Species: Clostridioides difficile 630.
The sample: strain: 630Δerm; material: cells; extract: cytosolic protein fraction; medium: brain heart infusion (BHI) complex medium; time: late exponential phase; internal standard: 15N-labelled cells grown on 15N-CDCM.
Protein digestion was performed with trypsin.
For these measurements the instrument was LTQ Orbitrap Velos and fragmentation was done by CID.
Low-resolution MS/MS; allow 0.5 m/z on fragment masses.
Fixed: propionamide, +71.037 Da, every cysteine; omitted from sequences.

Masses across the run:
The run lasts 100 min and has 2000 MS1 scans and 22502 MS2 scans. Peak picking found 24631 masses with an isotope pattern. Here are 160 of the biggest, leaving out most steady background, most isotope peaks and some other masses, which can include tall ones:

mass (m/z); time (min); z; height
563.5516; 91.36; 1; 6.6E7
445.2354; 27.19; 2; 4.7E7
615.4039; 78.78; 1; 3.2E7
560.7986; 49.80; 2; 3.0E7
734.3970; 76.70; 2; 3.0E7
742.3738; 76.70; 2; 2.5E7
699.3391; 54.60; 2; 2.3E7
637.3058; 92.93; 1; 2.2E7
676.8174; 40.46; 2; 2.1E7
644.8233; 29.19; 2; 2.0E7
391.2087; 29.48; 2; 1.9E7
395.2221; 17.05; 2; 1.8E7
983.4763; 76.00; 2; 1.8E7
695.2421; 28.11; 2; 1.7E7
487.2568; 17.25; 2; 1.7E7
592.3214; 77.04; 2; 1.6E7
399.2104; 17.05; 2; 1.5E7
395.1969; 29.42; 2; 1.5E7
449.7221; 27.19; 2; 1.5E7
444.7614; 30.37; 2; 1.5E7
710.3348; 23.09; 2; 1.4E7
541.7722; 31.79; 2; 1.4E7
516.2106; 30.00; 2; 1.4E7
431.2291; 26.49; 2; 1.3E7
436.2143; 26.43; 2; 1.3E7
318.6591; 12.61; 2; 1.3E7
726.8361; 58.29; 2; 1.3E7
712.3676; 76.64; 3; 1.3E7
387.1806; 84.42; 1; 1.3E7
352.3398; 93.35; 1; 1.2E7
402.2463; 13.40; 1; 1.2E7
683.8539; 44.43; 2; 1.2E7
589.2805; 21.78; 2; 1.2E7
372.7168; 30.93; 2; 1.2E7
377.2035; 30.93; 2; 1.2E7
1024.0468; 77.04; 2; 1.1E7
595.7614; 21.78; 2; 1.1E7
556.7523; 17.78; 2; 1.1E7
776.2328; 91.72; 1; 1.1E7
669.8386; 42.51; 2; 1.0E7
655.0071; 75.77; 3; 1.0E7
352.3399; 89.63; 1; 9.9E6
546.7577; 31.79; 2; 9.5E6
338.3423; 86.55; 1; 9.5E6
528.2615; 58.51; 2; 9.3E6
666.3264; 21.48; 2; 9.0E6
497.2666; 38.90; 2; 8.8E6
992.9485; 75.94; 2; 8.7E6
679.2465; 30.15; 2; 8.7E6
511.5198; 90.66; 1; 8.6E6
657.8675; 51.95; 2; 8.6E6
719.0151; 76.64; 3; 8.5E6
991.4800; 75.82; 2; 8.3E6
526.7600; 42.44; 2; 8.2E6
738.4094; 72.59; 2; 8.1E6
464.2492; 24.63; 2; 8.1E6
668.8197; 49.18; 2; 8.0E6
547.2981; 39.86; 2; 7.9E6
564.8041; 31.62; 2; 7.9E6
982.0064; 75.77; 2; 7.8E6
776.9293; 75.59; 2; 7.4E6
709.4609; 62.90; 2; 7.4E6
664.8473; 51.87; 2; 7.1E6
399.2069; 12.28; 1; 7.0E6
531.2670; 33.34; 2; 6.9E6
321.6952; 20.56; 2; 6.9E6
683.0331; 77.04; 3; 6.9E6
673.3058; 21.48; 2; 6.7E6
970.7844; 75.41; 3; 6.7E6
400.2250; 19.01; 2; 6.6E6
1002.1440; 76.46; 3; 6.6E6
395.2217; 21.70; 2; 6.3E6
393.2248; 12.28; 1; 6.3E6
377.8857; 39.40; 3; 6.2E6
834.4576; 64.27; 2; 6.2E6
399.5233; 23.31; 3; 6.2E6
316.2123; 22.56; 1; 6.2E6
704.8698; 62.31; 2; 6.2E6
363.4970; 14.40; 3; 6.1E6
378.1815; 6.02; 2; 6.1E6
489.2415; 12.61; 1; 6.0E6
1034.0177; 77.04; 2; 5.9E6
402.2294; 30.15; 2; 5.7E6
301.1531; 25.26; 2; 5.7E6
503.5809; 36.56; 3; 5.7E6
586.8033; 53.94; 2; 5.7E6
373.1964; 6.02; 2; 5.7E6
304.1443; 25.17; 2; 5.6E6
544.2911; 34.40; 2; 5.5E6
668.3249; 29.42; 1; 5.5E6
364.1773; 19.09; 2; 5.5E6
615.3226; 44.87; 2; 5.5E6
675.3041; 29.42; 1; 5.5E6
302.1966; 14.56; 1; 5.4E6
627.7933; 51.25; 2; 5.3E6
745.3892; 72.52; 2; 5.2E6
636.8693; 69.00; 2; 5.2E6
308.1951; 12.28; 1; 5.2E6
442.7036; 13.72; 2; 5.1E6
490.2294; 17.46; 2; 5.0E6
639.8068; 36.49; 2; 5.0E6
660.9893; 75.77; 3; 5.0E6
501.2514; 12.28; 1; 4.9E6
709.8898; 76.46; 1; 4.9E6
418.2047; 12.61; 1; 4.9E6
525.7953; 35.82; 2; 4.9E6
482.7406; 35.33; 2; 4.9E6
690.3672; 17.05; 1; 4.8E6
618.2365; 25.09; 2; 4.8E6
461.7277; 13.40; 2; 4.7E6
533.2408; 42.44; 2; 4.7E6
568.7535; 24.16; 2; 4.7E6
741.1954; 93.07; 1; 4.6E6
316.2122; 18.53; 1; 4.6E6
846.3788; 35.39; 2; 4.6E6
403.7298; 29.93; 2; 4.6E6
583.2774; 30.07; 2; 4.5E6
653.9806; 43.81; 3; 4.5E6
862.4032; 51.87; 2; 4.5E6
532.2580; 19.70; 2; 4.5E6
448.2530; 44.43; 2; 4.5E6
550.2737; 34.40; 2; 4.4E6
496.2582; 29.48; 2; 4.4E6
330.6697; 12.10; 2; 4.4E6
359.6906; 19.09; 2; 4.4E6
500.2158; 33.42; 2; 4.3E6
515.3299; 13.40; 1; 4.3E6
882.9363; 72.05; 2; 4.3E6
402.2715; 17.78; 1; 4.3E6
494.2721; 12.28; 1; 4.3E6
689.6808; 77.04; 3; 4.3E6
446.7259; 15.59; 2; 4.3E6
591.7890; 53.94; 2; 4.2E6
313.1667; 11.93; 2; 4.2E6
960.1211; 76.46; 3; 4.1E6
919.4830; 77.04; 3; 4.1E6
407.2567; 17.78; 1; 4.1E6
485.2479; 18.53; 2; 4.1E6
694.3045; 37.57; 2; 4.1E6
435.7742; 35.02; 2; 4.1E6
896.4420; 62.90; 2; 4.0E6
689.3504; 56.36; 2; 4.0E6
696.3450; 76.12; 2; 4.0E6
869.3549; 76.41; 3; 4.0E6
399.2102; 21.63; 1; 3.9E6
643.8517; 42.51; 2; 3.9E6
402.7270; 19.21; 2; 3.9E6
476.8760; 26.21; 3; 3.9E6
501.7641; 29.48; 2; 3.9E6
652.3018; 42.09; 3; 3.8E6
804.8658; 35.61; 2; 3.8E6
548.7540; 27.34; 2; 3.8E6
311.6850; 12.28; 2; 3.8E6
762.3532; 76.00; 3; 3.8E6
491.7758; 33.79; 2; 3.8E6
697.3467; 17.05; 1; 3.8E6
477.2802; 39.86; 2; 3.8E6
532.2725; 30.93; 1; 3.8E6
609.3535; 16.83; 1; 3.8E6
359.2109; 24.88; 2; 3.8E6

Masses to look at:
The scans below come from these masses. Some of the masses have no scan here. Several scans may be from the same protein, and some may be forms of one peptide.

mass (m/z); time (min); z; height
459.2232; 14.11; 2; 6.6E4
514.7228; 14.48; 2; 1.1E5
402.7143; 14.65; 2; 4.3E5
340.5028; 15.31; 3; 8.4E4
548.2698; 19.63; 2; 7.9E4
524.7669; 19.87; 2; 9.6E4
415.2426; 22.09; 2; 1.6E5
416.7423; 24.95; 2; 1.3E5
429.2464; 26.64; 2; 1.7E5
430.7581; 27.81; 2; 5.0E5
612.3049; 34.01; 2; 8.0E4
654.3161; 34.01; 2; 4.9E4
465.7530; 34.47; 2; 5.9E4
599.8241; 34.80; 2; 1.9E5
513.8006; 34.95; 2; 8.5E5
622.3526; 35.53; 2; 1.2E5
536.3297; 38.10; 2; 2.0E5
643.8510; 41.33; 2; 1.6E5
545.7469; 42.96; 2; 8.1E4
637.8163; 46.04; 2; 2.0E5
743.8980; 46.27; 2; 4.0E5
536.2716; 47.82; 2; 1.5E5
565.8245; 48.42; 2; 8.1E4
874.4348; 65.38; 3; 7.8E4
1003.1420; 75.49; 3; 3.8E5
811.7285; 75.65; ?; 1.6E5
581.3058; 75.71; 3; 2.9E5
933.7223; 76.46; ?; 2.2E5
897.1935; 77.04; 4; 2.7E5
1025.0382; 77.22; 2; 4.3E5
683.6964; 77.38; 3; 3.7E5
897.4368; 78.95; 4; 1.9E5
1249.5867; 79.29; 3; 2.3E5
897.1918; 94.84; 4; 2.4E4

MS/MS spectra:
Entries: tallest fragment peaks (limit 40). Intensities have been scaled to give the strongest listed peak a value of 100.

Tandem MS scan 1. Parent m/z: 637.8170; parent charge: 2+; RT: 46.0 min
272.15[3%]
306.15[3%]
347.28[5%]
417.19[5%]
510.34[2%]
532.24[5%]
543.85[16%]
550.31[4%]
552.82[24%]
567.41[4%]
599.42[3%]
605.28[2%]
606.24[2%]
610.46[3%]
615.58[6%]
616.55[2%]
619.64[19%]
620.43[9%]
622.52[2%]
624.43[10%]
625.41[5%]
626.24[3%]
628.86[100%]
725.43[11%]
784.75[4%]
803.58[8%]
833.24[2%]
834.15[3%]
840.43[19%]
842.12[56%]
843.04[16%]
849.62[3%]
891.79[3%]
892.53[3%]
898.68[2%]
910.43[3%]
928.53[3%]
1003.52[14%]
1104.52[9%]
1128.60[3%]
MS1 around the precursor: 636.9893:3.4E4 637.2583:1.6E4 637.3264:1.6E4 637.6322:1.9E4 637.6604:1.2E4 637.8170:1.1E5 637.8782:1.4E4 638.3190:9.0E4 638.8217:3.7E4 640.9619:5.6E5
Suggested sequence: GLTYDTGGYSLK
Reliability: very strong, 99%
Alternatives: none in contention
Protein: Probable cytosol aminopeptidase (pepA, Q18BF9)
Fragment assignments:
- y3+, 347.28
- y4+, 510.34
- y5+, 567.41
- y6+, 624.43
- y7+, 725.43
- y8+, 840.43
- y9+, 1003.52
- y10+, 1104.52
- y10++, 552.82
- b3+, 272.15
- b9+, 928.53
- b11+, 1128.60
- y10-H2O++, 543.85
- b4-H2O+, 417.19
- b5-H2O+, 532.24
- b9-H2O+, 910.43
- p-H2O++, 628.86

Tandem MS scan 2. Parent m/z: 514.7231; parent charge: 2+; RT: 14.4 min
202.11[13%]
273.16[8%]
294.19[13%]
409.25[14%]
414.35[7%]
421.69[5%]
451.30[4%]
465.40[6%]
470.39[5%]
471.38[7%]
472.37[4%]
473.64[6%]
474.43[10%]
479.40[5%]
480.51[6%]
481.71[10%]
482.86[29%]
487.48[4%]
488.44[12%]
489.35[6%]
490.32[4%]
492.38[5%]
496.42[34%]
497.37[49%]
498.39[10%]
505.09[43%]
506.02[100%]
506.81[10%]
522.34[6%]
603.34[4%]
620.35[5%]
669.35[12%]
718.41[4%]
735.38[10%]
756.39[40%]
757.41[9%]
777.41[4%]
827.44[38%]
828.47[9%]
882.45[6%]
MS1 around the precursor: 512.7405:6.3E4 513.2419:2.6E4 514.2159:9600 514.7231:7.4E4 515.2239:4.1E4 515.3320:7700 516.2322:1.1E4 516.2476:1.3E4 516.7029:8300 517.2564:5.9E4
Suggested sequence: SNASM[Oxidation]LDM[Oxidation]K
Reliability: very strong, 99%
Alternatives: none in contention
Protein: Probable cytosol aminopeptidase (pepA, Q18BF9)
Fragment assignments:
- y2+, 294.19
- y3+, 409.25
- y4+, 522.34
- y5+, 669.35
- y6+, 756.39
- y7+, 827.44
- y7++, 414.35
- y8++, 471.38
- b2+, 202.11
- b3+, 273.16
- b6+, 620.35
- b7+, 735.38
- b8+, 882.45
- b6-NH3+, 603.34
- b7-NH3+, 718.41
- p-H2O++, 506.02
- y6+ iso1, 757.41
- y7+ iso1, 828.47

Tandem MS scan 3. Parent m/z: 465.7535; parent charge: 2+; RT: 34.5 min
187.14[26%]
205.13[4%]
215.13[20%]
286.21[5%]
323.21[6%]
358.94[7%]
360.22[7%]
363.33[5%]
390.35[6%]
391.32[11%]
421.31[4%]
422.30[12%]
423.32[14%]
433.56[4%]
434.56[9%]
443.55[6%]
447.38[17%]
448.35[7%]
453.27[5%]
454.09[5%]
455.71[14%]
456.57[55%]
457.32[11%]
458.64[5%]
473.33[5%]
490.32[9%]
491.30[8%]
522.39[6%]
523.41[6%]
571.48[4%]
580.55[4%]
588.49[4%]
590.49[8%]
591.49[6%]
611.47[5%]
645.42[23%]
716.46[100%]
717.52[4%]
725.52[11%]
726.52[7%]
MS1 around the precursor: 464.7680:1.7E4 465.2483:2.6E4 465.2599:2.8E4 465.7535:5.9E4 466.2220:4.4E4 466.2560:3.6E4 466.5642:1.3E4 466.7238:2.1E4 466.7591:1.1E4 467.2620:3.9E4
Suggested sequence: TLAGDLANR
Reliability: very strong, 99%
Alternatives: none in contention
Protein: Pyridine nucleotide-disulphide oxidoreductase, class I (CD630_30090, Q184K0)
Fragment assignments:
- y3+, 360.22
- y4+, 473.33
- y5+, 588.49
- y6+, 645.42
- y7+, 716.46
- b2+, 215.13
- b3+, 286.21
- a2+, 187.14
- p-H2O++, 456.57
- y7+ iso1, 717.52

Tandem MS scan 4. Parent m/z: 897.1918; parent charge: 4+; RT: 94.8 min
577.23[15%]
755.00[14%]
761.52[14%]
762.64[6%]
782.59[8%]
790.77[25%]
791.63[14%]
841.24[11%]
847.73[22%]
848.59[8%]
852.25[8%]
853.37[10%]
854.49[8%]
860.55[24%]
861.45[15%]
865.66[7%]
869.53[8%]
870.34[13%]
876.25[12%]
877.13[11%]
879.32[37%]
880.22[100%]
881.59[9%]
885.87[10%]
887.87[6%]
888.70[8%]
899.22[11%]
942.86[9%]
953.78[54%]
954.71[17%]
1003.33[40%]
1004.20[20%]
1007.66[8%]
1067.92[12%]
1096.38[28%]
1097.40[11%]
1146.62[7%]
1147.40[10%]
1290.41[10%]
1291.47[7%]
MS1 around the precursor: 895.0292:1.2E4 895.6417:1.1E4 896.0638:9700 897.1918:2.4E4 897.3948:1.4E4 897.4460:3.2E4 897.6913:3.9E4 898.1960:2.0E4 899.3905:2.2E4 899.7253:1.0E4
Suggested sequence: VKDGDFVVFN[Deamidated]GDTGEVIVNPDEETINKYTELK
Reliability: weak, 50%
Alternatives: VKDGDFVVFNGDTGEVIVN[Deamidated]PDEETINKYTELK [very weak, 10%]; VKDGDFVVFNGDTGEVIVNPDEETIN[Deamidated]KYTELK [very weak, 5%]
The fragments leave the site open.
Protein: Phosphoenolpyruvate-protein phosphotransferase (ptsI, Q183J1), if the peptide is right
Fragment assignments (top candidate):
- y14++, 847.73
- y16++, 953.78
- y17++, 1003.33
- y18++, 1067.92
- y19++, 1096.38
- y20++, 1146.62
- y23++, 1290.41
- b7+, 761.52
- b9+, 1007.66
- b16++, 841.24
- b31+++, 1147.40
- b8+ or y23+++, 860.55
- b7+ iso1, 762.64

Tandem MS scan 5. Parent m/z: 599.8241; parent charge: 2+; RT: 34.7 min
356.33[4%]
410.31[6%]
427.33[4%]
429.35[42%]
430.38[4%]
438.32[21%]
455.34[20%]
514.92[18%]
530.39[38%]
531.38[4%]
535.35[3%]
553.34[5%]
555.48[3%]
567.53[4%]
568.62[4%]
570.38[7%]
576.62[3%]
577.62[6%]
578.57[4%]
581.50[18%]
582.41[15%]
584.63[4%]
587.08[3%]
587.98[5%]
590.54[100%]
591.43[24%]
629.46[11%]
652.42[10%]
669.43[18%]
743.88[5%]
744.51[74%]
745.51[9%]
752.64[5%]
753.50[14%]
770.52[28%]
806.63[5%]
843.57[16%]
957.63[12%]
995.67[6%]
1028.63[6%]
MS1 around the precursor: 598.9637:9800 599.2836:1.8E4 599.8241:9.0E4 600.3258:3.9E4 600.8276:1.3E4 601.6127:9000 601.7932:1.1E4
Suggested sequence: GLANVDVTPQGK
Reliability: very strong, 99%
Alternatives: none in contention
Protein: 6-phospho-beta-glucosidase, bglA3 (bglA3, Q184T3)
Fragment assignments:
- y4+, 429.35
- y5+, 530.39
- y6+, 629.46
- y7+, 744.51
- y8+, 843.57
- y9+, 957.63
- y10+, 1028.63
- y10++, 514.92
- b4+, 356.33
- b5+, 455.34
- b6+, 570.38
- b7+, 669.43
- b8+, 770.52
- b10+, 995.67
- b5-NH3+, 438.32
- b6-NH3+, 553.34
- b7-NH3+, 652.42
- b8-NH3+, 753.50
- a5+, 427.33
- p-H2O++, 590.54
- y4+ iso1, 430.38
- y5+ iso1, 531.38
- y7+ iso1, 745.51

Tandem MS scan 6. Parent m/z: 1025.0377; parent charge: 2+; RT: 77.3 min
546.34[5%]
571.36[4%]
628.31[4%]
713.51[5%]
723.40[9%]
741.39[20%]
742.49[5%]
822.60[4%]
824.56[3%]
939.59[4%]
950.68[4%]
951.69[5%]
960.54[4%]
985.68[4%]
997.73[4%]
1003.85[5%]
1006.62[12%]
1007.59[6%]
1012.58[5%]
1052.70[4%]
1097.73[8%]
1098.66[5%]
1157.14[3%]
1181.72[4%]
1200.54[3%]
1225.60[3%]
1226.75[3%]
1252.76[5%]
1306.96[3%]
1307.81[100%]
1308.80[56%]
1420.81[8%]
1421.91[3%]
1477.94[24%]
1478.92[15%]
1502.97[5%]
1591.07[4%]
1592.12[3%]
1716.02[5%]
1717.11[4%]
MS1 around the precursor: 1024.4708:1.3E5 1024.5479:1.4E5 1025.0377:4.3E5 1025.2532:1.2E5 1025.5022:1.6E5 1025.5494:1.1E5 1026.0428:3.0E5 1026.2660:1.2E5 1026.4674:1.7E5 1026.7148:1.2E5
Suggested sequence: EVVKEVLAELDSEGVAYAK
Reliability: strong, 90%
Alternatives: none in contention
Protein: Phosphoenolpyruvate-protein phosphotransferase (ptsI, Q183J1)
Fragment assignments:
- y8+, 824.56
- y9+, 939.59
- y10+, 1052.70
- y11+, 1181.72
- y12+, 1252.76
- y18++, 960.54
- b9+, 997.73
- b11+, 1225.60
- b11+ iso1, 1226.75

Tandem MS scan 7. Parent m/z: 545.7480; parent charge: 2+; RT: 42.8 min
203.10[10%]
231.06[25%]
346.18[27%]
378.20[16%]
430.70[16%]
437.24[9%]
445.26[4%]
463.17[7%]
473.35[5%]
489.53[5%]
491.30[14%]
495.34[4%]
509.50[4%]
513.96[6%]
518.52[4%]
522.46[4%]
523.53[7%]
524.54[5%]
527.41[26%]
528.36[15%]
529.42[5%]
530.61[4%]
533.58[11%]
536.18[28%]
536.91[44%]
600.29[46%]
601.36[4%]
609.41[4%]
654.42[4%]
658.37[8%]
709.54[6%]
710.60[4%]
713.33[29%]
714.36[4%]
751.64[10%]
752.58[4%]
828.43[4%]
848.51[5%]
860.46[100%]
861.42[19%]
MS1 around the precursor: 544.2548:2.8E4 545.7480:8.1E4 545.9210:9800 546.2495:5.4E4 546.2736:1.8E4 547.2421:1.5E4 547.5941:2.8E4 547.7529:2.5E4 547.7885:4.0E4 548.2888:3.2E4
Suggested sequence: TEFLYM[Oxidation]DR
Reliability: very strong, 99%
Alternatives: none in contention
Protein: Phosphoenolpyruvate-protein phosphotransferase (ptsI, Q183J1)
Fragment assignments:
- y3+, 437.24
- y4+, 600.29
- y5+, 713.33
- y6+, 860.46
- y6++, 430.70
- y7++, 495.34
- b2+, 231.06
- b3+, 378.20
- b4+, 491.30
- b5+, 654.42
- b4-H2O+, 473.35
- a2+, 203.10
- p-H2O++, 536.91
- y4+ iso1, 601.36
- y5+ iso1, 714.36
- y6+ iso1, 861.42

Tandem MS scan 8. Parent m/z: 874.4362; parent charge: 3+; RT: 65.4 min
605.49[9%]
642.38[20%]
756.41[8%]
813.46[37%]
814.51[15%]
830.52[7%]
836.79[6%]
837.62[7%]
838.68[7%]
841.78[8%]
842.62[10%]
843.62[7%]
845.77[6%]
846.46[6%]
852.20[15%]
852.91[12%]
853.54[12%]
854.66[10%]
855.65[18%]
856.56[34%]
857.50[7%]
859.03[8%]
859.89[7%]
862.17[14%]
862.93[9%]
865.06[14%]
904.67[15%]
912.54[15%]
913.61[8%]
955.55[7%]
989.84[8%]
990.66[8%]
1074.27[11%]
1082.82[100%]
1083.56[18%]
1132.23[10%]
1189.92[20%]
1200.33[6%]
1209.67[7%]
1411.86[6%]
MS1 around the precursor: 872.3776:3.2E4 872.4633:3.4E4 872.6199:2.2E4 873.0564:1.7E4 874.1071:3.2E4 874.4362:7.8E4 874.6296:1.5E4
Suggested sequence: ELDVPLSFHEEDPSLVGNPGVNAGK at M+1
Reliability: strong, 90%
Alternatives: none in contention
Protein: Dihydroorotase (pyrC, Q18C47)
Fragment assignments:
- y7+, 642.38
- y8+, 756.41
- y9+, 813.46
- y10+, 912.54
- y13+, 1209.67
- y13++, 605.49
- y21++, 1082.82
- y22++, 1132.23
- y23++, 1189.92
- b12+, 1411.86
- b16++, 904.67
- b18++, 989.84
- b23-H2O++, 1200.33
- y9+ iso1, 814.51
- y10+ iso1, 913.61

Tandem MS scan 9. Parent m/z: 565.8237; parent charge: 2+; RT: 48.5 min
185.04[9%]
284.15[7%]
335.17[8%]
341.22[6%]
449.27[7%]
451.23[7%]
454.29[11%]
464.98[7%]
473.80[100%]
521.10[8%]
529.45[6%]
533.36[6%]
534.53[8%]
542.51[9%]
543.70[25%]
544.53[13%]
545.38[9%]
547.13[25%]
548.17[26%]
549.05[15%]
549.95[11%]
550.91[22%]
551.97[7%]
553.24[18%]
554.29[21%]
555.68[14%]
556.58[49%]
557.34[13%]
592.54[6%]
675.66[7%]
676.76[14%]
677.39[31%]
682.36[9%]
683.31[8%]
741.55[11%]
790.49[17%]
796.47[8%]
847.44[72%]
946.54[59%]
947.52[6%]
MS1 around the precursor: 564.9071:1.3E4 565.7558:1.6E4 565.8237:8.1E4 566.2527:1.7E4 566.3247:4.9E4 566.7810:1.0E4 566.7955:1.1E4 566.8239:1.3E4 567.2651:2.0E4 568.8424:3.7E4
Suggested sequence: AIVGLNDITSK
Reliability: very strong, 99%
Alternatives: none in contention
Protein: Phosphoenolpyruvate-protein phosphotransferase (ptsI, Q183J1)
Fragment assignments:
- y3+, 335.17
- y6+, 677.39
- y7+, 790.49
- y8+, 847.44
- y9+, 946.54
- y9++, 473.80
- b2+, 185.04
- b3+, 284.15
- b4+, 341.22
- b5+, 454.29
- b8+, 796.47
- p-H2O++, 556.58
- y9+ iso1, 947.52

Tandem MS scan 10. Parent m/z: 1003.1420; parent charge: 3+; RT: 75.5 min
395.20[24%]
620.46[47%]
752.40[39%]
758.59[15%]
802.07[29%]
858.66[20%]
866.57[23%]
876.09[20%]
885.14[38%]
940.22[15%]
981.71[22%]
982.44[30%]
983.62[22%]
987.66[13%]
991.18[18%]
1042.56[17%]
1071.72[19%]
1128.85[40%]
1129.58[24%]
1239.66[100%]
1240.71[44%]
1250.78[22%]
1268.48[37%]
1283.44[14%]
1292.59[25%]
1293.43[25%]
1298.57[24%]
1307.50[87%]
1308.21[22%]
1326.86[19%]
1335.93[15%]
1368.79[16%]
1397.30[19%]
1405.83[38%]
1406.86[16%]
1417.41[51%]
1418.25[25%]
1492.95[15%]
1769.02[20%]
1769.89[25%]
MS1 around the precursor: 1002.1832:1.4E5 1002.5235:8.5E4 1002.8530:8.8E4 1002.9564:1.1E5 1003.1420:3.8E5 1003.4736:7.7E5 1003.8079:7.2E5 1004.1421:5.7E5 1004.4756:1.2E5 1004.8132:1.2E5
Suggested sequence: TLDIGGDKELSYLSM[Oxidation]EPEM[Oxidation]NPFLGYR
Reliability: very strong, 99%
Alternatives: none in contention
Protein: Phosphoenolpyruvate-protein phosphotransferase (ptsI, Q183J1)
Fragment assignments:
- y3+, 395.20
- y6+, 752.40
- y7+, 866.57
- y10+, 1239.66
- y10++, 620.46
- y11+, 1368.79
- y12++, 758.59
- y13++, 802.07
- y14++, 858.66
- y15++, 940.22
- y22++, 1283.44
- y24++, 1397.30
- b10+, 1042.56
- b11+, 1129.58
- b12+, 1292.59
- b13+, 1405.83
- b14+, 1492.95
- b16+, 1769.02
- b16++, 885.14
- b19++, 1071.72
- b20++, 1128.85
- b22++, 1250.78
- b23++, 1307.50
- b24++, 1335.93
- b25++, 1417.41
- b16-H2O++, 876.09
- b24-H2O++, 1326.86
- b23-NH3++ or b23-H2O++, 1298.57
- y10+ iso1, 1240.71
- b12+ iso1, 1293.43
- b13+ iso1, 1406.86
- b16+ iso1, 1769.89

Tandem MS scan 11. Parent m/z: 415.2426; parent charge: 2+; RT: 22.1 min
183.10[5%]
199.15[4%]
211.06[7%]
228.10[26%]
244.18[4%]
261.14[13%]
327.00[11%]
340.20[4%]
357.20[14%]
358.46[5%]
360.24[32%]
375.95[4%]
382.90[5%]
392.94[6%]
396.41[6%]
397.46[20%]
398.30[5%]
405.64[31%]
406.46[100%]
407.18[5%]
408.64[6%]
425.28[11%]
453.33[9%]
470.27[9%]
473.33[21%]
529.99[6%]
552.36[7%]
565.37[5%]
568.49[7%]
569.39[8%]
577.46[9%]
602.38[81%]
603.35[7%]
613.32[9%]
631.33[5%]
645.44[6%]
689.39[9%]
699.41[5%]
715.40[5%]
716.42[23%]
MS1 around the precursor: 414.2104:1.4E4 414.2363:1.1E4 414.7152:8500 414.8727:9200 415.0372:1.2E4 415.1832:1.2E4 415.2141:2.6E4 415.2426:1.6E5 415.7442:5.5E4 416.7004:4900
Suggested sequence: LNEIVNK
Reliability: very strong, 99%
Alternatives: none in contention
Protein: Rela/spot domain protein (CD630_17080, Q186R6)
Fragment assignments:
- y2+, 261.14
- y3+, 360.24
- y4+, 473.33
- y5+, 602.38
- y6+, 716.42
- b2+, 228.10
- b3+, 357.20
- b4+, 470.27
- b5+, 569.39
- y2-NH3+, 244.18
- y6-NH3+, 699.41
- b2-NH3+, 211.06
- b3-NH3+, 340.20
- b4-NH3+, 453.33
- b5-NH3+, 552.36
- p-H2O++, 406.46
- y5+ iso1, 603.35

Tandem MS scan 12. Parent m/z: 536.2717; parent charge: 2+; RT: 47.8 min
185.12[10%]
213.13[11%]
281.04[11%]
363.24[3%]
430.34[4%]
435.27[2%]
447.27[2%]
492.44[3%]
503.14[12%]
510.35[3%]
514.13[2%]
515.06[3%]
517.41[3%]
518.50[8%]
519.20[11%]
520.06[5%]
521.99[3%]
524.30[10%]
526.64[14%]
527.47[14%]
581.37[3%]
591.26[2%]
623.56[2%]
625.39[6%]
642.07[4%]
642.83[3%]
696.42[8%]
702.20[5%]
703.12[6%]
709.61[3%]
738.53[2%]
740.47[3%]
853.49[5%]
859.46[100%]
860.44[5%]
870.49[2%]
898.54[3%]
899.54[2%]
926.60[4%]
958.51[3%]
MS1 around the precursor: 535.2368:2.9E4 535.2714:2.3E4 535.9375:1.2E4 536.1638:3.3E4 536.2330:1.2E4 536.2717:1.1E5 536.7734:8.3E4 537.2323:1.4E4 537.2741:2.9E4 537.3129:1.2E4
Suggested sequence: LVYDAFSEK
Reliability: very strong, 99%
Alternatives: none in contention
Protein: Rela/spot domain protein (CD630_17080, Q186R6)
Fragment assignments:
- y3+, 363.24
- y4+, 510.35
- y5+, 581.37
- y6+, 696.42
- y7+, 859.46
- y7++, 430.34
- y8+, 958.51
- b2+, 213.13
- a2+, 185.12
- p-H2O++, 527.47
- y7+ iso1, 860.44

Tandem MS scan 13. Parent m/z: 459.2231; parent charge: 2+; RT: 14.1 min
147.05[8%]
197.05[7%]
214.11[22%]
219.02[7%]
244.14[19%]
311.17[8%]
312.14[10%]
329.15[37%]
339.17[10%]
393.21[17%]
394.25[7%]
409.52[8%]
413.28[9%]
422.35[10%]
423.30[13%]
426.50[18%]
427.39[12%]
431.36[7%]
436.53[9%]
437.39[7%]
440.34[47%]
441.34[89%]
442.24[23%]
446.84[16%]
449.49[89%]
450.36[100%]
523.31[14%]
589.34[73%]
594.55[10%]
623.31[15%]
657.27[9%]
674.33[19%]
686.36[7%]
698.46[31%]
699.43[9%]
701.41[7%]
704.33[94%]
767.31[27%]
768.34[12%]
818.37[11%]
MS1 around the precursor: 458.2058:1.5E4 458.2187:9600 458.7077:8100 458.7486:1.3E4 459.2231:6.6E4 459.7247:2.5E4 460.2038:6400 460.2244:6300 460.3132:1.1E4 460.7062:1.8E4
Suggested sequence: VNDPTM[Oxidation]PK
Reliability: very strong, 99%
Alternatives: none in contention
Protein: Hydrolase (CD630_14360, Q18BV8)
Fragment assignments:
- y1+, 147.05
- y2+, 244.14
- y5+, 589.34
- y6+, 704.33
- y7+, 818.37
- b2+, 214.11
- b3+, 329.15
- b6+, 674.33
- y6-H2O+, 686.36
- b2-NH3+, 197.05
- b3-H2O+, 311.17
- b3-NH3+, 312.14
- b6-NH3+, 657.27
- p-H2O++, 450.36

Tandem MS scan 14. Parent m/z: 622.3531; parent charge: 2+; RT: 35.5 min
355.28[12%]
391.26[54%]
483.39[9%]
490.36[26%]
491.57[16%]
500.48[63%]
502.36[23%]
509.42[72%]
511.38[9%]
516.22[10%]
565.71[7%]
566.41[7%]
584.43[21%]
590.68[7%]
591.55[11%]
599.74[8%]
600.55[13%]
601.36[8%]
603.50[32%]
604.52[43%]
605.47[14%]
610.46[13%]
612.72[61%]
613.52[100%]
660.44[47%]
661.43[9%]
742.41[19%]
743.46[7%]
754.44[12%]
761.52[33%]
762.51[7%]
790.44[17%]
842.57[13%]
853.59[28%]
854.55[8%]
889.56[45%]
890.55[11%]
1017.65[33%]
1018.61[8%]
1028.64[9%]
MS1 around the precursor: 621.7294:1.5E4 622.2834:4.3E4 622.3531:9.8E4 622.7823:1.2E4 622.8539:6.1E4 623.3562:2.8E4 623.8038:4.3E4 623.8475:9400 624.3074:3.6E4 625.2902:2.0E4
Suggested sequence: LIQQTGLVSER
Reliability: very strong, 99%
Alternatives: none in contention
Protein: Elongation factor 4 (lepA, Q182F4)
Fragment assignments:
- y3+, 391.26
- y4+, 490.36
- y5+, 603.50
- y6+, 660.44
- y7+, 761.52
- y8+, 889.56
- y9+, 1017.65
- y9++, 509.42
- y10++, 565.71
- b3+, 355.28
- b4+, 483.39
- b5+, 584.43
- b7+, 754.44
- b8+, 853.59
- b5-H2O+, 566.41
- p-H2O++, 613.52
- y6+ iso1, 661.43
- y7+ iso1, 762.51
- b8+ iso1, 854.55
- y8+ iso1, 890.55
- y9+ iso1, 1018.61

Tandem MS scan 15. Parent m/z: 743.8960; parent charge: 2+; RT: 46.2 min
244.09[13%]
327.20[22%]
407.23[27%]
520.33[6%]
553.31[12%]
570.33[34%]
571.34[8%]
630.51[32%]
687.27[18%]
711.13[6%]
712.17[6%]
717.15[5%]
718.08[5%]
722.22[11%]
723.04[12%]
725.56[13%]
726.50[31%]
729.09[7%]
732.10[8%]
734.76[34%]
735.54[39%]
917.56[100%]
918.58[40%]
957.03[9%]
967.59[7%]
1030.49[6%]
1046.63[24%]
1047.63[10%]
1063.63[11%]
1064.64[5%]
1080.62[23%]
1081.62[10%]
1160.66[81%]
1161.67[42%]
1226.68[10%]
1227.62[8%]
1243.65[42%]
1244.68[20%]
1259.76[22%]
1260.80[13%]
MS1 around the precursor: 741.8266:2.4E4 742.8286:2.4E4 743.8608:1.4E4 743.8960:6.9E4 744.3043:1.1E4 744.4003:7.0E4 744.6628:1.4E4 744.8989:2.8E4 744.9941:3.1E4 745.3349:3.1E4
Suggested sequence: NLVNEPSNVIYPK
Reliability: very strong, 99%
Alternatives: none in contention
Protein: Probable cytosol aminopeptidase (pepA, Q18BF9)
Fragment assignments:
- y2+, 244.09
- y3+, 407.23
- y4+, 520.33
- y8+, 917.56
- y9+, 1046.63
- y10+, 1160.66
- y11+, 1259.76
- y11++, 630.51
- y12++, 687.27
- b3+, 327.20
- b5+, 570.33
- b9+, 967.59
- b10+, 1080.62
- b11+, 1243.65
- b5-NH3+, 553.31
- b10-NH3+, 1063.63
- b11-NH3+, 1226.68
- p-H2O++, 734.76
- b5+ iso1, 571.34
- y8+ iso1, 918.58
- y9+ iso1, 1047.63
- b10-NH3+ iso1, 1064.64
- b10+ iso1, 1081.62
- y10+ iso1, 1161.67
- b11-NH3+ iso1, 1227.62
- b11+ iso1, 1244.68
- y11+ iso1, 1260.80

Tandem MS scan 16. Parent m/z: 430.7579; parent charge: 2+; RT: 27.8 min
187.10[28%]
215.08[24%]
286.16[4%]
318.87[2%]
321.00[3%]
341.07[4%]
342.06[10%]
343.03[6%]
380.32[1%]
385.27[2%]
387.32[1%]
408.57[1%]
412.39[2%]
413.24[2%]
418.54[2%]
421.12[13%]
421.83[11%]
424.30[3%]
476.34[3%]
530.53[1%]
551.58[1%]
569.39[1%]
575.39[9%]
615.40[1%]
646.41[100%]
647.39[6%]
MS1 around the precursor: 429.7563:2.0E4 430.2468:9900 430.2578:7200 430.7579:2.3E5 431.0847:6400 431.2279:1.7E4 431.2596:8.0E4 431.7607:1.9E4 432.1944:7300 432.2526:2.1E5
Suggested sequence: TLAVETVK
Reliability: very strong, 99%
Alternatives: none in contention
Protein: Probable cytosol aminopeptidase (pepA, Q18BF9)
Fragment assignments:
- y4+, 476.34
- y5+, 575.39
- y6+, 646.41
- b2+, 215.08
- b3+, 286.16
- b4+, 385.27
- b6+, 615.40
- a2+, 187.10
- p-H2O++, 421.83
- y6+ iso1, 647.39

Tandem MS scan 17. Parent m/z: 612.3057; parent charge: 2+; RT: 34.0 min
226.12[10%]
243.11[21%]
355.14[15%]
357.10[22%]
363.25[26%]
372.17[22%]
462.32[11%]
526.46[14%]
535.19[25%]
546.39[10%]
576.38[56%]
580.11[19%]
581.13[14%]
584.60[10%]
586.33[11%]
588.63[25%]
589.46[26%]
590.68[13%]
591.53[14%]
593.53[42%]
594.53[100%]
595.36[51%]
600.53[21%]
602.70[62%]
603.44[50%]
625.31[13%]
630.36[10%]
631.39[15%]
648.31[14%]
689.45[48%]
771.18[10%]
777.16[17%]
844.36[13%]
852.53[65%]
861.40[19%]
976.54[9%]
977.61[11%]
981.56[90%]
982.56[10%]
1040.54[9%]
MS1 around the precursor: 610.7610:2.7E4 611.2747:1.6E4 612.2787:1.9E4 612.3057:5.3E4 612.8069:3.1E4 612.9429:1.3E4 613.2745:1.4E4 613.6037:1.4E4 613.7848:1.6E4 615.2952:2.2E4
Suggested sequence: NQEYINVTSR
Reliability: very strong, 99%
Alternatives: none in contention
Protein: Rela/spot domain protein (CD630_17080, Q186R6)
Fragment assignments:
- y3+, 363.25
- y4+, 462.32
- y5+, 576.38
- y6+, 689.45
- y7+, 852.53
- y8+, 981.56
- b2+, 243.11
- b3+, 372.17
- b4+, 535.19
- b5+, 648.31
- b7+, 861.40
- b2-NH3+, 226.12
- b3-NH3+, 355.14
- b5-H2O+, 630.36
- b5-NH3+, 631.39
- b7-NH3+, 844.36
- p-H2O++, 603.44
- y8+ iso1, 982.56

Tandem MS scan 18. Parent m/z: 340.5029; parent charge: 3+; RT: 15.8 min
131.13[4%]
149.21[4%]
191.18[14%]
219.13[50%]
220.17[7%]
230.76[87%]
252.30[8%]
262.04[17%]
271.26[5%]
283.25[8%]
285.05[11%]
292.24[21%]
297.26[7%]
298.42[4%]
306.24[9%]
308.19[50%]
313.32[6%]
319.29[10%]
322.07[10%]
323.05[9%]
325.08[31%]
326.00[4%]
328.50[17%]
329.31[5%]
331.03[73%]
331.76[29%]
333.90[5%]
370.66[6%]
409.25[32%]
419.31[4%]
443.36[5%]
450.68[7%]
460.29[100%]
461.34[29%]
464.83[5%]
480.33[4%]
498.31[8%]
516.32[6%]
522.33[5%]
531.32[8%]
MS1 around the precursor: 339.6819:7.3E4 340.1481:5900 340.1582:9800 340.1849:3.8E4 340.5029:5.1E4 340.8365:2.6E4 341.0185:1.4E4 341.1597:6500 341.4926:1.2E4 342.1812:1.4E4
Suggested sequence: TSHTAIM[Oxidation]SR
Reliability: very strong, 98%
Alternatives: none in contention
Protein: Phosphoenolpyruvate-protein phosphotransferase (ptsI, Q183J1)
Fragment assignments:
- y3+, 409.25
- y4+, 522.33
- b5+, 498.31
- b6++, 306.24
- b3-H2O+, 308.19
- y2+ or y4++, 262.04

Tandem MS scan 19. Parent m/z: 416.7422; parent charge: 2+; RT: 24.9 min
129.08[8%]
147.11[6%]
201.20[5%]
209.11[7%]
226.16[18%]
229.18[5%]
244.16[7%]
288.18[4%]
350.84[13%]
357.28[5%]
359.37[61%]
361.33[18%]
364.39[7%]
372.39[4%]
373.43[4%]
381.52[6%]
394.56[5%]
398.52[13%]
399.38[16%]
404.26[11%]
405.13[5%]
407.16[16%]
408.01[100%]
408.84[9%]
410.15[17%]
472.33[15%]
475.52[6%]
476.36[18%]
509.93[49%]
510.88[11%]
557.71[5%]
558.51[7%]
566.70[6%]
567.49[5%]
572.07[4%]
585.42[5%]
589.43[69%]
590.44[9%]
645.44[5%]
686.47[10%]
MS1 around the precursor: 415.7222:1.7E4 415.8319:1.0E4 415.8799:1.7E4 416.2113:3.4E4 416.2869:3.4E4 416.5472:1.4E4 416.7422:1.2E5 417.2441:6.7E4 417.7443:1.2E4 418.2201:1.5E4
Suggested sequence: DKLDITK
Reliability: very strong, 99%
Alternatives: none in contention
Protein: Lon protease (lon, Q180E4)
Fragment assignments:
- y1+, 147.11
- y3+, 361.33
- y4+, 476.36
- y5+, 589.43
- y6++, 359.37
- b2+, 244.16
- b3+, 357.28
- b4+, 472.33
- b5+, 585.42
- b6+, 686.47
- y1-H2O+, 129.08
- b2-H2O+, 226.16
- p-H2O++, 408.01
- y5+ iso1, 590.44

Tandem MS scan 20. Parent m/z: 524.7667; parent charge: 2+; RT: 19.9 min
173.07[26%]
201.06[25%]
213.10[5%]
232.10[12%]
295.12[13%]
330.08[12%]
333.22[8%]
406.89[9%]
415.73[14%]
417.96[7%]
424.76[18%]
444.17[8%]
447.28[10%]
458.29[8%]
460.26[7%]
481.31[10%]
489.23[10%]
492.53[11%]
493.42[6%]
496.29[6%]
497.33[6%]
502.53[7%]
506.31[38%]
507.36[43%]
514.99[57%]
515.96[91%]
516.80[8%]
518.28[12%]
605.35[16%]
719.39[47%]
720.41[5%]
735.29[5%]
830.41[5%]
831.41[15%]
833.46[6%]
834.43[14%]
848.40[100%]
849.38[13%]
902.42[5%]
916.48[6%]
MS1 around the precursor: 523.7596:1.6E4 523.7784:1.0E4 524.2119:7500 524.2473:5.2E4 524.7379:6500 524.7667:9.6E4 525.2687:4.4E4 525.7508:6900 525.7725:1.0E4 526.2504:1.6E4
Suggested sequence: SLENSANSVK
Reliability: very strong, 99%
Alternatives: none in contention
Protein: Pyridine nucleotide-disulphide oxidoreductase, class I (CD630_30090, Q184K0)
Fragment assignments:
- y3+, 333.22
- y4+, 447.28
- y5+, 518.28
- y6+, 605.35
- y7+, 719.39
- y8+, 848.40
- y8++, 424.76
- y9++, 481.31
- b2+, 201.06
- b3+, 330.08
- b4+, 444.17
- b9+, 902.42
- y8-H2O+, 830.41
- y8-NH3+, 831.41
- y8-H2O++, 415.73
- a2+, 173.07
- p-H2O++, 515.96
- y7+ iso1, 720.41
- y8+ iso1, 849.38

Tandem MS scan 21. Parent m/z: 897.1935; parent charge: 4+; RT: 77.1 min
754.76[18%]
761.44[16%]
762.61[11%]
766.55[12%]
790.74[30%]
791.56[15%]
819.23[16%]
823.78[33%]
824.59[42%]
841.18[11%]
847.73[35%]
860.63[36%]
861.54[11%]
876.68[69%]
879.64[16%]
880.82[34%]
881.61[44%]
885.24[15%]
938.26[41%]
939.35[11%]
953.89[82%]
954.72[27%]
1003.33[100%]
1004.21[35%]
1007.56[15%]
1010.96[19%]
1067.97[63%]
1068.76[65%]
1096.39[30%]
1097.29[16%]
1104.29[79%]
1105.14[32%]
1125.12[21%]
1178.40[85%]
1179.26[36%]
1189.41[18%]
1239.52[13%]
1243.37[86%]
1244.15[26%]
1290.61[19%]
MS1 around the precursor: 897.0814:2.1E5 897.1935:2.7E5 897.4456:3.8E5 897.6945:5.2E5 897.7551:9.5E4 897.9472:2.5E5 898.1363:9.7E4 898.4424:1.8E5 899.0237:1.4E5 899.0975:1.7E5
Suggested sequence: VKDGDFVVFNGDTGEVIVN[Deamidated]PDEETINKYTELK
Reliability: very weak, 25%
Alternatives: VKDGDFVVFNGDTGEVIVNPDEETIN[Deamidated]KYTELK [very weak, 20%]; VKDGDFVVFN[Deamidated]GDTGEVIVNPDEETINKYTELK [very weak, 15%]
The fragments leave the site open.
Protein: Phosphoenolpyruvate-protein phosphotransferase (ptsI, Q183J1), if the peptide is right
Fragment assignments (top candidate):
- y16++, 953.89
- y18++, 1067.97
- y19++, 1096.39
- y23++, 1290.61
- b7+, 761.44
- b9+, 1007.56
- b11+, 1178.40
- b23++, 1239.52
- y13++ or b15++, 790.74
- y23+++ or b8+, 860.63
- b11+ iso1, 1179.26

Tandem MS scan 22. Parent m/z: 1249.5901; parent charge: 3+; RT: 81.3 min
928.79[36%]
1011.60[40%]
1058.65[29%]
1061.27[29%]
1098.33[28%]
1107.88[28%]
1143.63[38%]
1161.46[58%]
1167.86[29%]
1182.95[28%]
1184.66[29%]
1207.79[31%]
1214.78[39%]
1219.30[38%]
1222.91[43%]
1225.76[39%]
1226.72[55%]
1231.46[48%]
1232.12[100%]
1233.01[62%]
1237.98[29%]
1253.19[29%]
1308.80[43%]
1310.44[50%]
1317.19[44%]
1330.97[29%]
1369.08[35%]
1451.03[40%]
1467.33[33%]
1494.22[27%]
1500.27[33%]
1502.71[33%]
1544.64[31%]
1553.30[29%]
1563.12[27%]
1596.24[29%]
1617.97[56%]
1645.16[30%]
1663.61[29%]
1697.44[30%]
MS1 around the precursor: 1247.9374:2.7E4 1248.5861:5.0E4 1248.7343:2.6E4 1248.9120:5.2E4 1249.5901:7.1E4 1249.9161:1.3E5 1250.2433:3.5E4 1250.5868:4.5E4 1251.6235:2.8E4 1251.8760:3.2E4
Suggested sequence: not identified

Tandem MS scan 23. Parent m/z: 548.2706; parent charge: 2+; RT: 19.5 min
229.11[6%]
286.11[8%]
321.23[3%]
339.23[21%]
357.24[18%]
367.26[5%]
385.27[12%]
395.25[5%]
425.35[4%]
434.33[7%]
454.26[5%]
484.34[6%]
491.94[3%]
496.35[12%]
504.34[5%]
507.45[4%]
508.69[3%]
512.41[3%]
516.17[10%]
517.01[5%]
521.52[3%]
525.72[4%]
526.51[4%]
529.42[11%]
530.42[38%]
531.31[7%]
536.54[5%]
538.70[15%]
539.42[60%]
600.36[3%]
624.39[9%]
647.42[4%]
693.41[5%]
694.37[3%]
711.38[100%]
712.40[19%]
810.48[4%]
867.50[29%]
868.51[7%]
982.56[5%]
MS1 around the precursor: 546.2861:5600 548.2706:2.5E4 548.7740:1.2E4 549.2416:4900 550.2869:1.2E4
Suggested sequence: LDGVSQTTM[Oxidation]K
Reliability: very strong, 99%
Alternatives: none in contention
Protein: Hydrolase (CD630_14360, Q18BV8)
Fragment assignments:
- y3+, 395.25
- y4+, 496.35
- y5+, 624.39
- y6+, 711.38
- y7+, 810.48
- y8+, 867.50
- y8++, 434.33
- y9+, 982.56
- y9++, 491.94
- b2+, 229.11
- b3+, 286.11
- b4+, 385.27
- b6+, 600.36
- y6-H2O+, 693.41
- b4-H2O+, 367.26
- b5-H2O+, 454.26
- a4+, 357.24
- p-H2O++, 539.42
- y6+ iso1, 712.40
- y8+ iso1, 868.51

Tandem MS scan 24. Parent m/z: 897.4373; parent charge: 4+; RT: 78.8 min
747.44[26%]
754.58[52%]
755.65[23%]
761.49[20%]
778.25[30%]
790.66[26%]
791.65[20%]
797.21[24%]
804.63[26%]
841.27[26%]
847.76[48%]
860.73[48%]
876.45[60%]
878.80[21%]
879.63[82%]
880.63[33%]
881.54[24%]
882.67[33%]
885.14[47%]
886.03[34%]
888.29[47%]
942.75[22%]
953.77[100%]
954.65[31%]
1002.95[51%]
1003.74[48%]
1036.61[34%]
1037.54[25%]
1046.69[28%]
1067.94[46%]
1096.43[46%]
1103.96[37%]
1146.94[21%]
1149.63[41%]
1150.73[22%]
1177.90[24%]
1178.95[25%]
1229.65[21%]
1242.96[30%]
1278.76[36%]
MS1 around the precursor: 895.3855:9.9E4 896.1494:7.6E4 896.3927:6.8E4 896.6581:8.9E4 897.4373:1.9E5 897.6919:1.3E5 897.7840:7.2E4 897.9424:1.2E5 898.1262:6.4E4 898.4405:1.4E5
Suggested sequence: VKDGDFVVFN[Deamidated]GDTGEVIVNPDEETINKYTELK at M+1
Reliability: weak, 50%
Alternatives: VKDGDFVVFNGDTGEVIVNPDEETIN[Deamidated]KYTELK at M+1 [very weak, 20%]; VKDGDFVVFNGDTGEVIVN[Deamidated]PDEETINKYTELK at M+1 [very weak, 15%]
Protein: Phosphoenolpyruvate-protein phosphotransferase (ptsI, Q183J1)
Fragment assignments (top candidate):
- y13++, 790.66
- y16++, 953.77
- y17++, 1002.95
- y18++, 1067.94
- y19++, 1096.43
- y20++, 1146.94
- y25+++, 942.75
- b7+, 761.49
- b16++, 841.27

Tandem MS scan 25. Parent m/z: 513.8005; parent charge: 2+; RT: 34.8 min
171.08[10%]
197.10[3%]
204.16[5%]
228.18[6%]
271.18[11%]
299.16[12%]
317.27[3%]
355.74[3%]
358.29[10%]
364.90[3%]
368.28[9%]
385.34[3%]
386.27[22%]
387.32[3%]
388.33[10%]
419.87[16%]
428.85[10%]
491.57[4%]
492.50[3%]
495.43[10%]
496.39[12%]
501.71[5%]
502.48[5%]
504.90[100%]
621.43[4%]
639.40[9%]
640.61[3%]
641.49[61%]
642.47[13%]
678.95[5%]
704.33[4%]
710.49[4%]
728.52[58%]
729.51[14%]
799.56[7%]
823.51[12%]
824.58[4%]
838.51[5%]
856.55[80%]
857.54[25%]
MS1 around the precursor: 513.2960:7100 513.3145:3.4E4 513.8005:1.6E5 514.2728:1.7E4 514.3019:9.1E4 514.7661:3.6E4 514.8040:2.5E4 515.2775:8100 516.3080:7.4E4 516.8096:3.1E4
Suggested sequence: GIGASPGVALGK
Reliability: very strong, 99%
Alternatives: none in contention
Protein: Phosphoenolpyruvate-protein phosphotransferase (ptsI, Q183J1)
Fragment assignments:
- y2+, 204.16
- y3+, 317.27
- y4+, 388.33
- y7+, 641.49
- y8+, 728.52
- y8++, 364.90
- y9+, 799.56
- y10+, 856.55
- y10++, 428.85
- b2+, 171.08
- b3+, 228.18
- b4+, 299.16
- b5+, 386.27
- b8+, 639.40
- b10+, 823.51
- y10-H2O+, 838.51
- y10-H2O++, 419.87
- b5-H2O+, 368.28
- b8-H2O+, 621.43
- a4+, 271.18
- a5+, 358.29
- p-H2O++, 504.90
- b5+ iso1, 387.32
- y7+ iso1, 642.47
- y8+ iso1, 729.51
- b10+ iso1, 824.58
- y10+ iso1, 857.54

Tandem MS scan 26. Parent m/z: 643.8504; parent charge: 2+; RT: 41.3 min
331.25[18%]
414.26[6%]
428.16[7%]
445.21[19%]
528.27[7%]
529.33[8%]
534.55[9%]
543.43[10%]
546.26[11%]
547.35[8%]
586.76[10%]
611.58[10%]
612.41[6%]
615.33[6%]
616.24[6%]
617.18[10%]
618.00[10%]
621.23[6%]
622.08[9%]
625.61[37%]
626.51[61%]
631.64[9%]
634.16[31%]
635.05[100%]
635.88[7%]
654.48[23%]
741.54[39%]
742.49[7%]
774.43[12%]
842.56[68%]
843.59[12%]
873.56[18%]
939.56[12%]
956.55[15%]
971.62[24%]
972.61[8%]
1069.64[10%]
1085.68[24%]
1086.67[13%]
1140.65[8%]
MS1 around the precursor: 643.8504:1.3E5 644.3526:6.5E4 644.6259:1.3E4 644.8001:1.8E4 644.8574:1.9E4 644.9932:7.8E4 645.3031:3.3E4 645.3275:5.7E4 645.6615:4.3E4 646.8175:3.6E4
Suggested sequence: NSNETSPLILAK
Reliability: very strong, 99%
Alternatives: none in contention
Protein: NAD(P)-binding oxidoreductase,GFO/IDH/MOCA family (CD630_13940, Q18BR4)
Fragment assignments:
- y3+, 331.25
- y6+, 654.48
- y7+, 741.54
- y8+, 842.56
- y9+, 971.62
- y10+, 1085.68
- y10++, 543.43
- b4+, 445.21
- b5+, 546.26
- b9+, 956.55
- b10+, 1069.64
- b11+, 1140.65
- y10-H2O++, 534.55
- b4-NH3+, 428.16
- b5-H2O+, 528.27
- b5-NH3+, 529.33
- b6-H2O+, 615.33
- b9-NH3+, 939.56
- p-H2O++, 635.05
- y7+ iso1, 742.49
- y8+ iso1, 843.59
- y9+ iso1, 972.61
- y10+ iso1, 1086.67

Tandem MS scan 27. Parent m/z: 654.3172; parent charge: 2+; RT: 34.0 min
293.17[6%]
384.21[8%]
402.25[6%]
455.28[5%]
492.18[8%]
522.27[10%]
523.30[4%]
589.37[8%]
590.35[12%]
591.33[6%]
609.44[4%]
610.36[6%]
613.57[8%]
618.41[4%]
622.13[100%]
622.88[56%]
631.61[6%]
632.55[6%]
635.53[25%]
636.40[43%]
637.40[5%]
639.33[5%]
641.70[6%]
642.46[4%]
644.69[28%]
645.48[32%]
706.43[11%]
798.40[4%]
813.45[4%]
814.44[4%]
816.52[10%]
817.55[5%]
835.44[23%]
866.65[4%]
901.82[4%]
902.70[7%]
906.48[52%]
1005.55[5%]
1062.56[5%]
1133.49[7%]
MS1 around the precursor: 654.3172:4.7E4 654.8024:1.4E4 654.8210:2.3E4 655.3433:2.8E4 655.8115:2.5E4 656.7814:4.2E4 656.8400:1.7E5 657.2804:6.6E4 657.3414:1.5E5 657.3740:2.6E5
Suggested sequence: GASSVAEDVM[Oxidation]VAR
Reliability: very strong, 99%
Alternatives: none in contention
Protein: Dihydroorotase (pyrC, Q18C47)
Fragment assignments:
- y4+, 492.18
- y5+, 591.33
- y6+, 706.43
- y7+, 835.44
- y8+, 906.48
- y9+, 1005.55
- y11++, 590.35
- b5+, 402.25
- b9+, 816.52
- b11+, 1062.56
- b12+, 1133.49
- b5-H2O+, 384.21
- b6-H2O+, 455.28
- b9-H2O+, 798.40
- p-H2O++, 645.48

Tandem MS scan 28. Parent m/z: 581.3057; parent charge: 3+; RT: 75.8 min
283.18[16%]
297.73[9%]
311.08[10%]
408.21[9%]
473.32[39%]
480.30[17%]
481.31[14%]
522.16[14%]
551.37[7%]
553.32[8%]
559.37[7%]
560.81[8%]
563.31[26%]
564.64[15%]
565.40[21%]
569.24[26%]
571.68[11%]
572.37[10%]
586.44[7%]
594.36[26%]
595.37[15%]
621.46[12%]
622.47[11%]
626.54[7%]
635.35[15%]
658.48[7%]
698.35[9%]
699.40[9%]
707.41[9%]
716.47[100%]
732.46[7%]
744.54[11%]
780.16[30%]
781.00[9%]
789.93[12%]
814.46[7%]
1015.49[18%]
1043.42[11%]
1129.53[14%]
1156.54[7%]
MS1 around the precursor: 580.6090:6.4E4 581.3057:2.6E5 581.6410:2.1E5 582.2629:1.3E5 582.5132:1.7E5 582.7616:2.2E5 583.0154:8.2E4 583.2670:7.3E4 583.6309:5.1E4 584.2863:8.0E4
Suggested sequence: YFGDKESTDILGLVGK
Reliability: strong, 90%
Alternatives: none in contention
Protein: Probable cytosol aminopeptidase (pepA, Q18BF9)
Fragment assignments:
- y5+, 473.32
- y6+, 586.44
- y7+, 699.40
- y8+, 814.46
- y8++, 408.21
- y14++, 716.47
- b2+, 311.08
- b9+, 1043.42
- b9++, 522.16
- b10+, 1156.54
- b11++, 635.35
- y12-H2O++, 621.46
- y14-H2O++, 707.41
- b5-NH3+, 594.36
- b11-H2O++, 626.54
- a2+, 283.18

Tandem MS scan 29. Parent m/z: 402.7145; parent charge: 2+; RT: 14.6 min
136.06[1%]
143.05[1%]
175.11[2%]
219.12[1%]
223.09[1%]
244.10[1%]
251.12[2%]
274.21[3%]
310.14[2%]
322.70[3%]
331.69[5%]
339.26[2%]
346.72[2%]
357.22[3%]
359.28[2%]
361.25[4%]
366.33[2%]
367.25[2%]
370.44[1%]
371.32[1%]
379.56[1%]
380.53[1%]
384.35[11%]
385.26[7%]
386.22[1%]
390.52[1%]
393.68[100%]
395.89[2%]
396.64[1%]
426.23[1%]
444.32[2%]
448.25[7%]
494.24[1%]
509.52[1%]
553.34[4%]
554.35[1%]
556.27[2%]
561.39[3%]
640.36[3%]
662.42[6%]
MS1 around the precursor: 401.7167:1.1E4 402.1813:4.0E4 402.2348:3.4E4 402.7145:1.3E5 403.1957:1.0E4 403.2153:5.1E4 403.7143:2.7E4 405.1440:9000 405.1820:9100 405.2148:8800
Suggested sequence: AATLSGER
Reliability: very strong, 99%
Alternatives: none in contention
Protein: Probable cytosol aminopeptidase (pepA, Q18BF9)
Fragment assignments:
- y3+, 361.25
- y4+, 448.25
- y5+, 561.39
- y6+, 662.42
- y6++, 331.69
- b4+, 357.22
- b5+, 444.32
- y6-H2O++, 322.70
- b4-H2O+, 339.26
- p-H2O++, 393.68

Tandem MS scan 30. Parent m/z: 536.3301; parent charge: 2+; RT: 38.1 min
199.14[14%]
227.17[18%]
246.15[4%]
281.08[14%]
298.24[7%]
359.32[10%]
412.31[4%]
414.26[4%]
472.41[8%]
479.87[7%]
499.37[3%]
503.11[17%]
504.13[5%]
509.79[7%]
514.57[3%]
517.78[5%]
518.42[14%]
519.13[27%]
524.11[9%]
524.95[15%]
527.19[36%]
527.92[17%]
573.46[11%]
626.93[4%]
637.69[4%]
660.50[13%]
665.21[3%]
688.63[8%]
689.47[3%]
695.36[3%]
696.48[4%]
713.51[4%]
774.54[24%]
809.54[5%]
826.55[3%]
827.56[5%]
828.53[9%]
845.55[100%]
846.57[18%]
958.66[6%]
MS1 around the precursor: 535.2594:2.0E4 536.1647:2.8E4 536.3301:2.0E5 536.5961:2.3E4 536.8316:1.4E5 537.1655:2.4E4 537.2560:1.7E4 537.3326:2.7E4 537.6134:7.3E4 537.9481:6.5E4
Suggested sequence: ILANSTIIAR
Reliability: very strong, 99%
Alternatives: none in contention
Protein: Probable cytosol aminopeptidase (pepA, Q18BF9)
Fragment assignments:
- y2+, 246.15
- y3+, 359.32
- y4+, 472.41
- y5+, 573.46
- y6+, 660.50
- y7+, 774.54
- y8+, 845.55
- y9+, 958.66
- y9++, 479.87
- b2+, 227.17
- b3+, 298.24
- b4+, 412.31
- b5+, 499.37
- b7+, 713.51
- b8+, 826.55
- y8-H2O+, 827.56
- y8-NH3+, 828.53
- b7-NH3+, 696.48
- b8-NH3+, 809.54
- a2+, 199.14
- p-H2O++, 527.19
- y8+ iso1, 846.57

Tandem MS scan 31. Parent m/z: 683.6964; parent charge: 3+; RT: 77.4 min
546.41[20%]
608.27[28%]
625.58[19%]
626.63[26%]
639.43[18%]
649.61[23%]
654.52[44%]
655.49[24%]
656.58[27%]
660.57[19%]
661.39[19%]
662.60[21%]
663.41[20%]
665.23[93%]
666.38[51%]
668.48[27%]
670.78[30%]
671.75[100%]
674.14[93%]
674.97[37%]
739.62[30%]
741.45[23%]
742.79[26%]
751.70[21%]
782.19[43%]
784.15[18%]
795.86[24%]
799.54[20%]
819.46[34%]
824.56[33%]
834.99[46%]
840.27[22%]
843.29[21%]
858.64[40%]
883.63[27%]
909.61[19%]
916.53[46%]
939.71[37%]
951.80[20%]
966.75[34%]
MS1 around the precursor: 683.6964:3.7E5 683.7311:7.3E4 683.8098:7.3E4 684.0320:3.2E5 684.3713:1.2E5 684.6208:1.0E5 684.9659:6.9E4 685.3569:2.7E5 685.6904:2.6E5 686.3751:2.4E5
Suggested sequence: EVVKEVLAELDSEGVAYAK
Reliability: very strong, 99%
Alternatives: none in contention
Protein: Phosphoenolpyruvate-protein phosphotransferase (ptsI, Q183J1)
Fragment assignments:
- y8+, 824.56
- y9+, 939.71
- b15++, 799.54
- b16++, 834.99
- b17++, 916.53

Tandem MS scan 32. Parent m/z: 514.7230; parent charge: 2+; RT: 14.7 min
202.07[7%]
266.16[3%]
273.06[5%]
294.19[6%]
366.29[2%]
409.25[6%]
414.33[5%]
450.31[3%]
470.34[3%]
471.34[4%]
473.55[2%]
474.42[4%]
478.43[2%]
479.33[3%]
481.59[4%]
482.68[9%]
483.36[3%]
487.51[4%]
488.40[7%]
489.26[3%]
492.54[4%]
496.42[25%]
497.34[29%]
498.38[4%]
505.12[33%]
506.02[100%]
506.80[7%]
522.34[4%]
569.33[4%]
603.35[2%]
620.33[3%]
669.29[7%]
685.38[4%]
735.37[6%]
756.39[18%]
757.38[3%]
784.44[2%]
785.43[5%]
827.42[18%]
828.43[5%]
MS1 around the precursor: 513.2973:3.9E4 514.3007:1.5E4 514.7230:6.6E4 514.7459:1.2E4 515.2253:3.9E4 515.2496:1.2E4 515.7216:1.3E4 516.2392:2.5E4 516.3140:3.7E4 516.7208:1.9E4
Same precursor as scan 2 and at about the same time. The peaks in common include scan 2's b7+, y2+, y3+, y4+, y5+, y6+, y7+ and y8++.
Suggested sequence: SNASM[Oxidation]LDM[Oxidation]K
Reliability: very strong, 99%
Alternatives: none in contention
Protein: Probable cytosol aminopeptidase (pepA, Q18BF9)
Fragment assignments:
- y2+, 294.19
- y3+, 409.25
- y4+, 522.34
- y5+, 669.29
- y6+, 756.39
- y7+, 827.42
- y8++, 471.34
- b2+, 202.07
- b3+, 273.06
- b6+, 620.33
- b7+, 735.37
- b6-NH3+, 603.35
- p-H2O++, 506.02
- y6+ iso1, 757.38
- y7+ iso1, 828.43

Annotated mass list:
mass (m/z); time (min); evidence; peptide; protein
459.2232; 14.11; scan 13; VNDPTM[Oxidation]PK; Hydrolase (Q18BV8)
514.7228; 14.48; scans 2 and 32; SNASM[Oxidation]LDM[Oxidation]K; pepA
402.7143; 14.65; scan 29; AATLSGER; pepA
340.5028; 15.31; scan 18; TSHTAIM[Oxidation]SR; ptsI
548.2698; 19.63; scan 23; LDGVSQTTM[Oxidation]K; Hydrolase (Q18BV8)
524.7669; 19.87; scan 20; SLENSANSVK; Pyridine nucleotide-disulphide oxidoreductase, class I (Q184K0)
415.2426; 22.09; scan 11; LNEIVNK; Rela/spot domain protein (Q186R6)
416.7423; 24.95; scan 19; DKLDITK; lon
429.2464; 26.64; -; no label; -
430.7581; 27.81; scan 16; TLAVETVK; pepA
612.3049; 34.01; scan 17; NQEYINVTSR; Rela/spot domain protein (Q186R6)
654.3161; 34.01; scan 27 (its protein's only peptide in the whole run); GASSVAEDVM[Oxidation]VAR; pyrC (rests on one peptide)
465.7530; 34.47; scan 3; TLAGDLANR; Pyridine nucleotide-disulphide oxidoreductase, class I (Q184K0)
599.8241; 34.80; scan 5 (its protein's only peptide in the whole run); GLANVDVTPQGK; bglA3 (rests on one peptide)
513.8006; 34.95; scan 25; GIGASPGVALGK; ptsI
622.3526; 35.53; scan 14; LIQQTGLVSER; lepA
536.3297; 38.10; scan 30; ILANSTIIAR; pepA
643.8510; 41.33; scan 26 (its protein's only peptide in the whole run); NSNETSPLILAK; NAD(P)-binding oxidoreductase,GFO/IDH/MOCA family (Q18BR4) (rests on one peptide)
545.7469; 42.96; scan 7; TEFLYM[Oxidation]DR; ptsI
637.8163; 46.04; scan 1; GLTYDTGGYSLK; pepA
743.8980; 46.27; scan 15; NLVNEPSNVIYPK; pepA
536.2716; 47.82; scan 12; LVYDAFSEK; Rela/spot domain protein (Q186R6)
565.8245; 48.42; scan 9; AIVGLNDITSK; ptsI
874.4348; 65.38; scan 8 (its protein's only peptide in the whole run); ELDVPLSFHEEDPSLVGNPGVNAGK at M+1; pyrC (rests on one peptide)
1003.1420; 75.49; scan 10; TLDIGGDKELSYLSM[Oxidation]EPEM[Oxidation]NPFLGYR; ptsI
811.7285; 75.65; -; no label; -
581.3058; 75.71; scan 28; YFGDKESTDILGLVGK; pepA
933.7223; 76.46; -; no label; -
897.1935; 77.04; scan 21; VKDGDFVVFNGDTGEVIVN[Deamidated]PDEETINKYTELK (only a guess); ptsI, if the peptide is right
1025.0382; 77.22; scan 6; EVVKEVLAELDSEGVAYAK; ptsI
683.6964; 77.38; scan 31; EVVKEVLAELDSEGVAYAK; ptsI
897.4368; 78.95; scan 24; VKDGDFVVFN[Deamidated]GDTGEVIVNPDEETINKYTELK at M+1 (uncertain); ptsI
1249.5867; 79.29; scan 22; no label; -
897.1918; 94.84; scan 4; VKDGDFVVFN[Deamidated]GDTGEVIVNPDEETINKYTELK (uncertain); ptsI, if the peptide is right

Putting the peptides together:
- Scans 1, 2, 15, 16, 28, 29, 30 and 32: 7 peptides of Probable cytosol aminopeptidase (pepA, Q18BF9). These scans cover residues 165-195, 238-274 and 393-400 of its 483 residues.
- Scans 3 and 20: 2 peptides of Pyridine nucleotide-disulphide oxidoreductase, class I (CD630_30090, Q184K0). These scans cover residues 18-26 and 54-63 of its 462 residues.
- Scans 6, 7, 9, 10, 18, 24, 25 and 31: 7 peptides of Phosphoenolpyruvate-protein phosphotransferase (ptsI, Q183J1). These scans cover residues 5-16, 186-194, 200-242, 296-303, 332-357 and 403-421 of its 570 residues. Scans 4 and 21 may belong here too.
- Scans 8 and 27: 2 peptides of Dihydroorotase (pyrC, Q18C47). These scans cover residues 170-194 and 203-215 of its 421 residues.
- Scans 11, 12 and 17: 3 peptides of Rela/spot domain protein (CD630_17080, Q186R6). These scans cover residues 42-51, 239-247 and 291-297 of its 455 residues.
- Scans 13 and 23: 2 peptides of Hydrolase (CD630_14360, Q18BV8). These scans cover residues 372-381 and 383-390 of its 489 residues.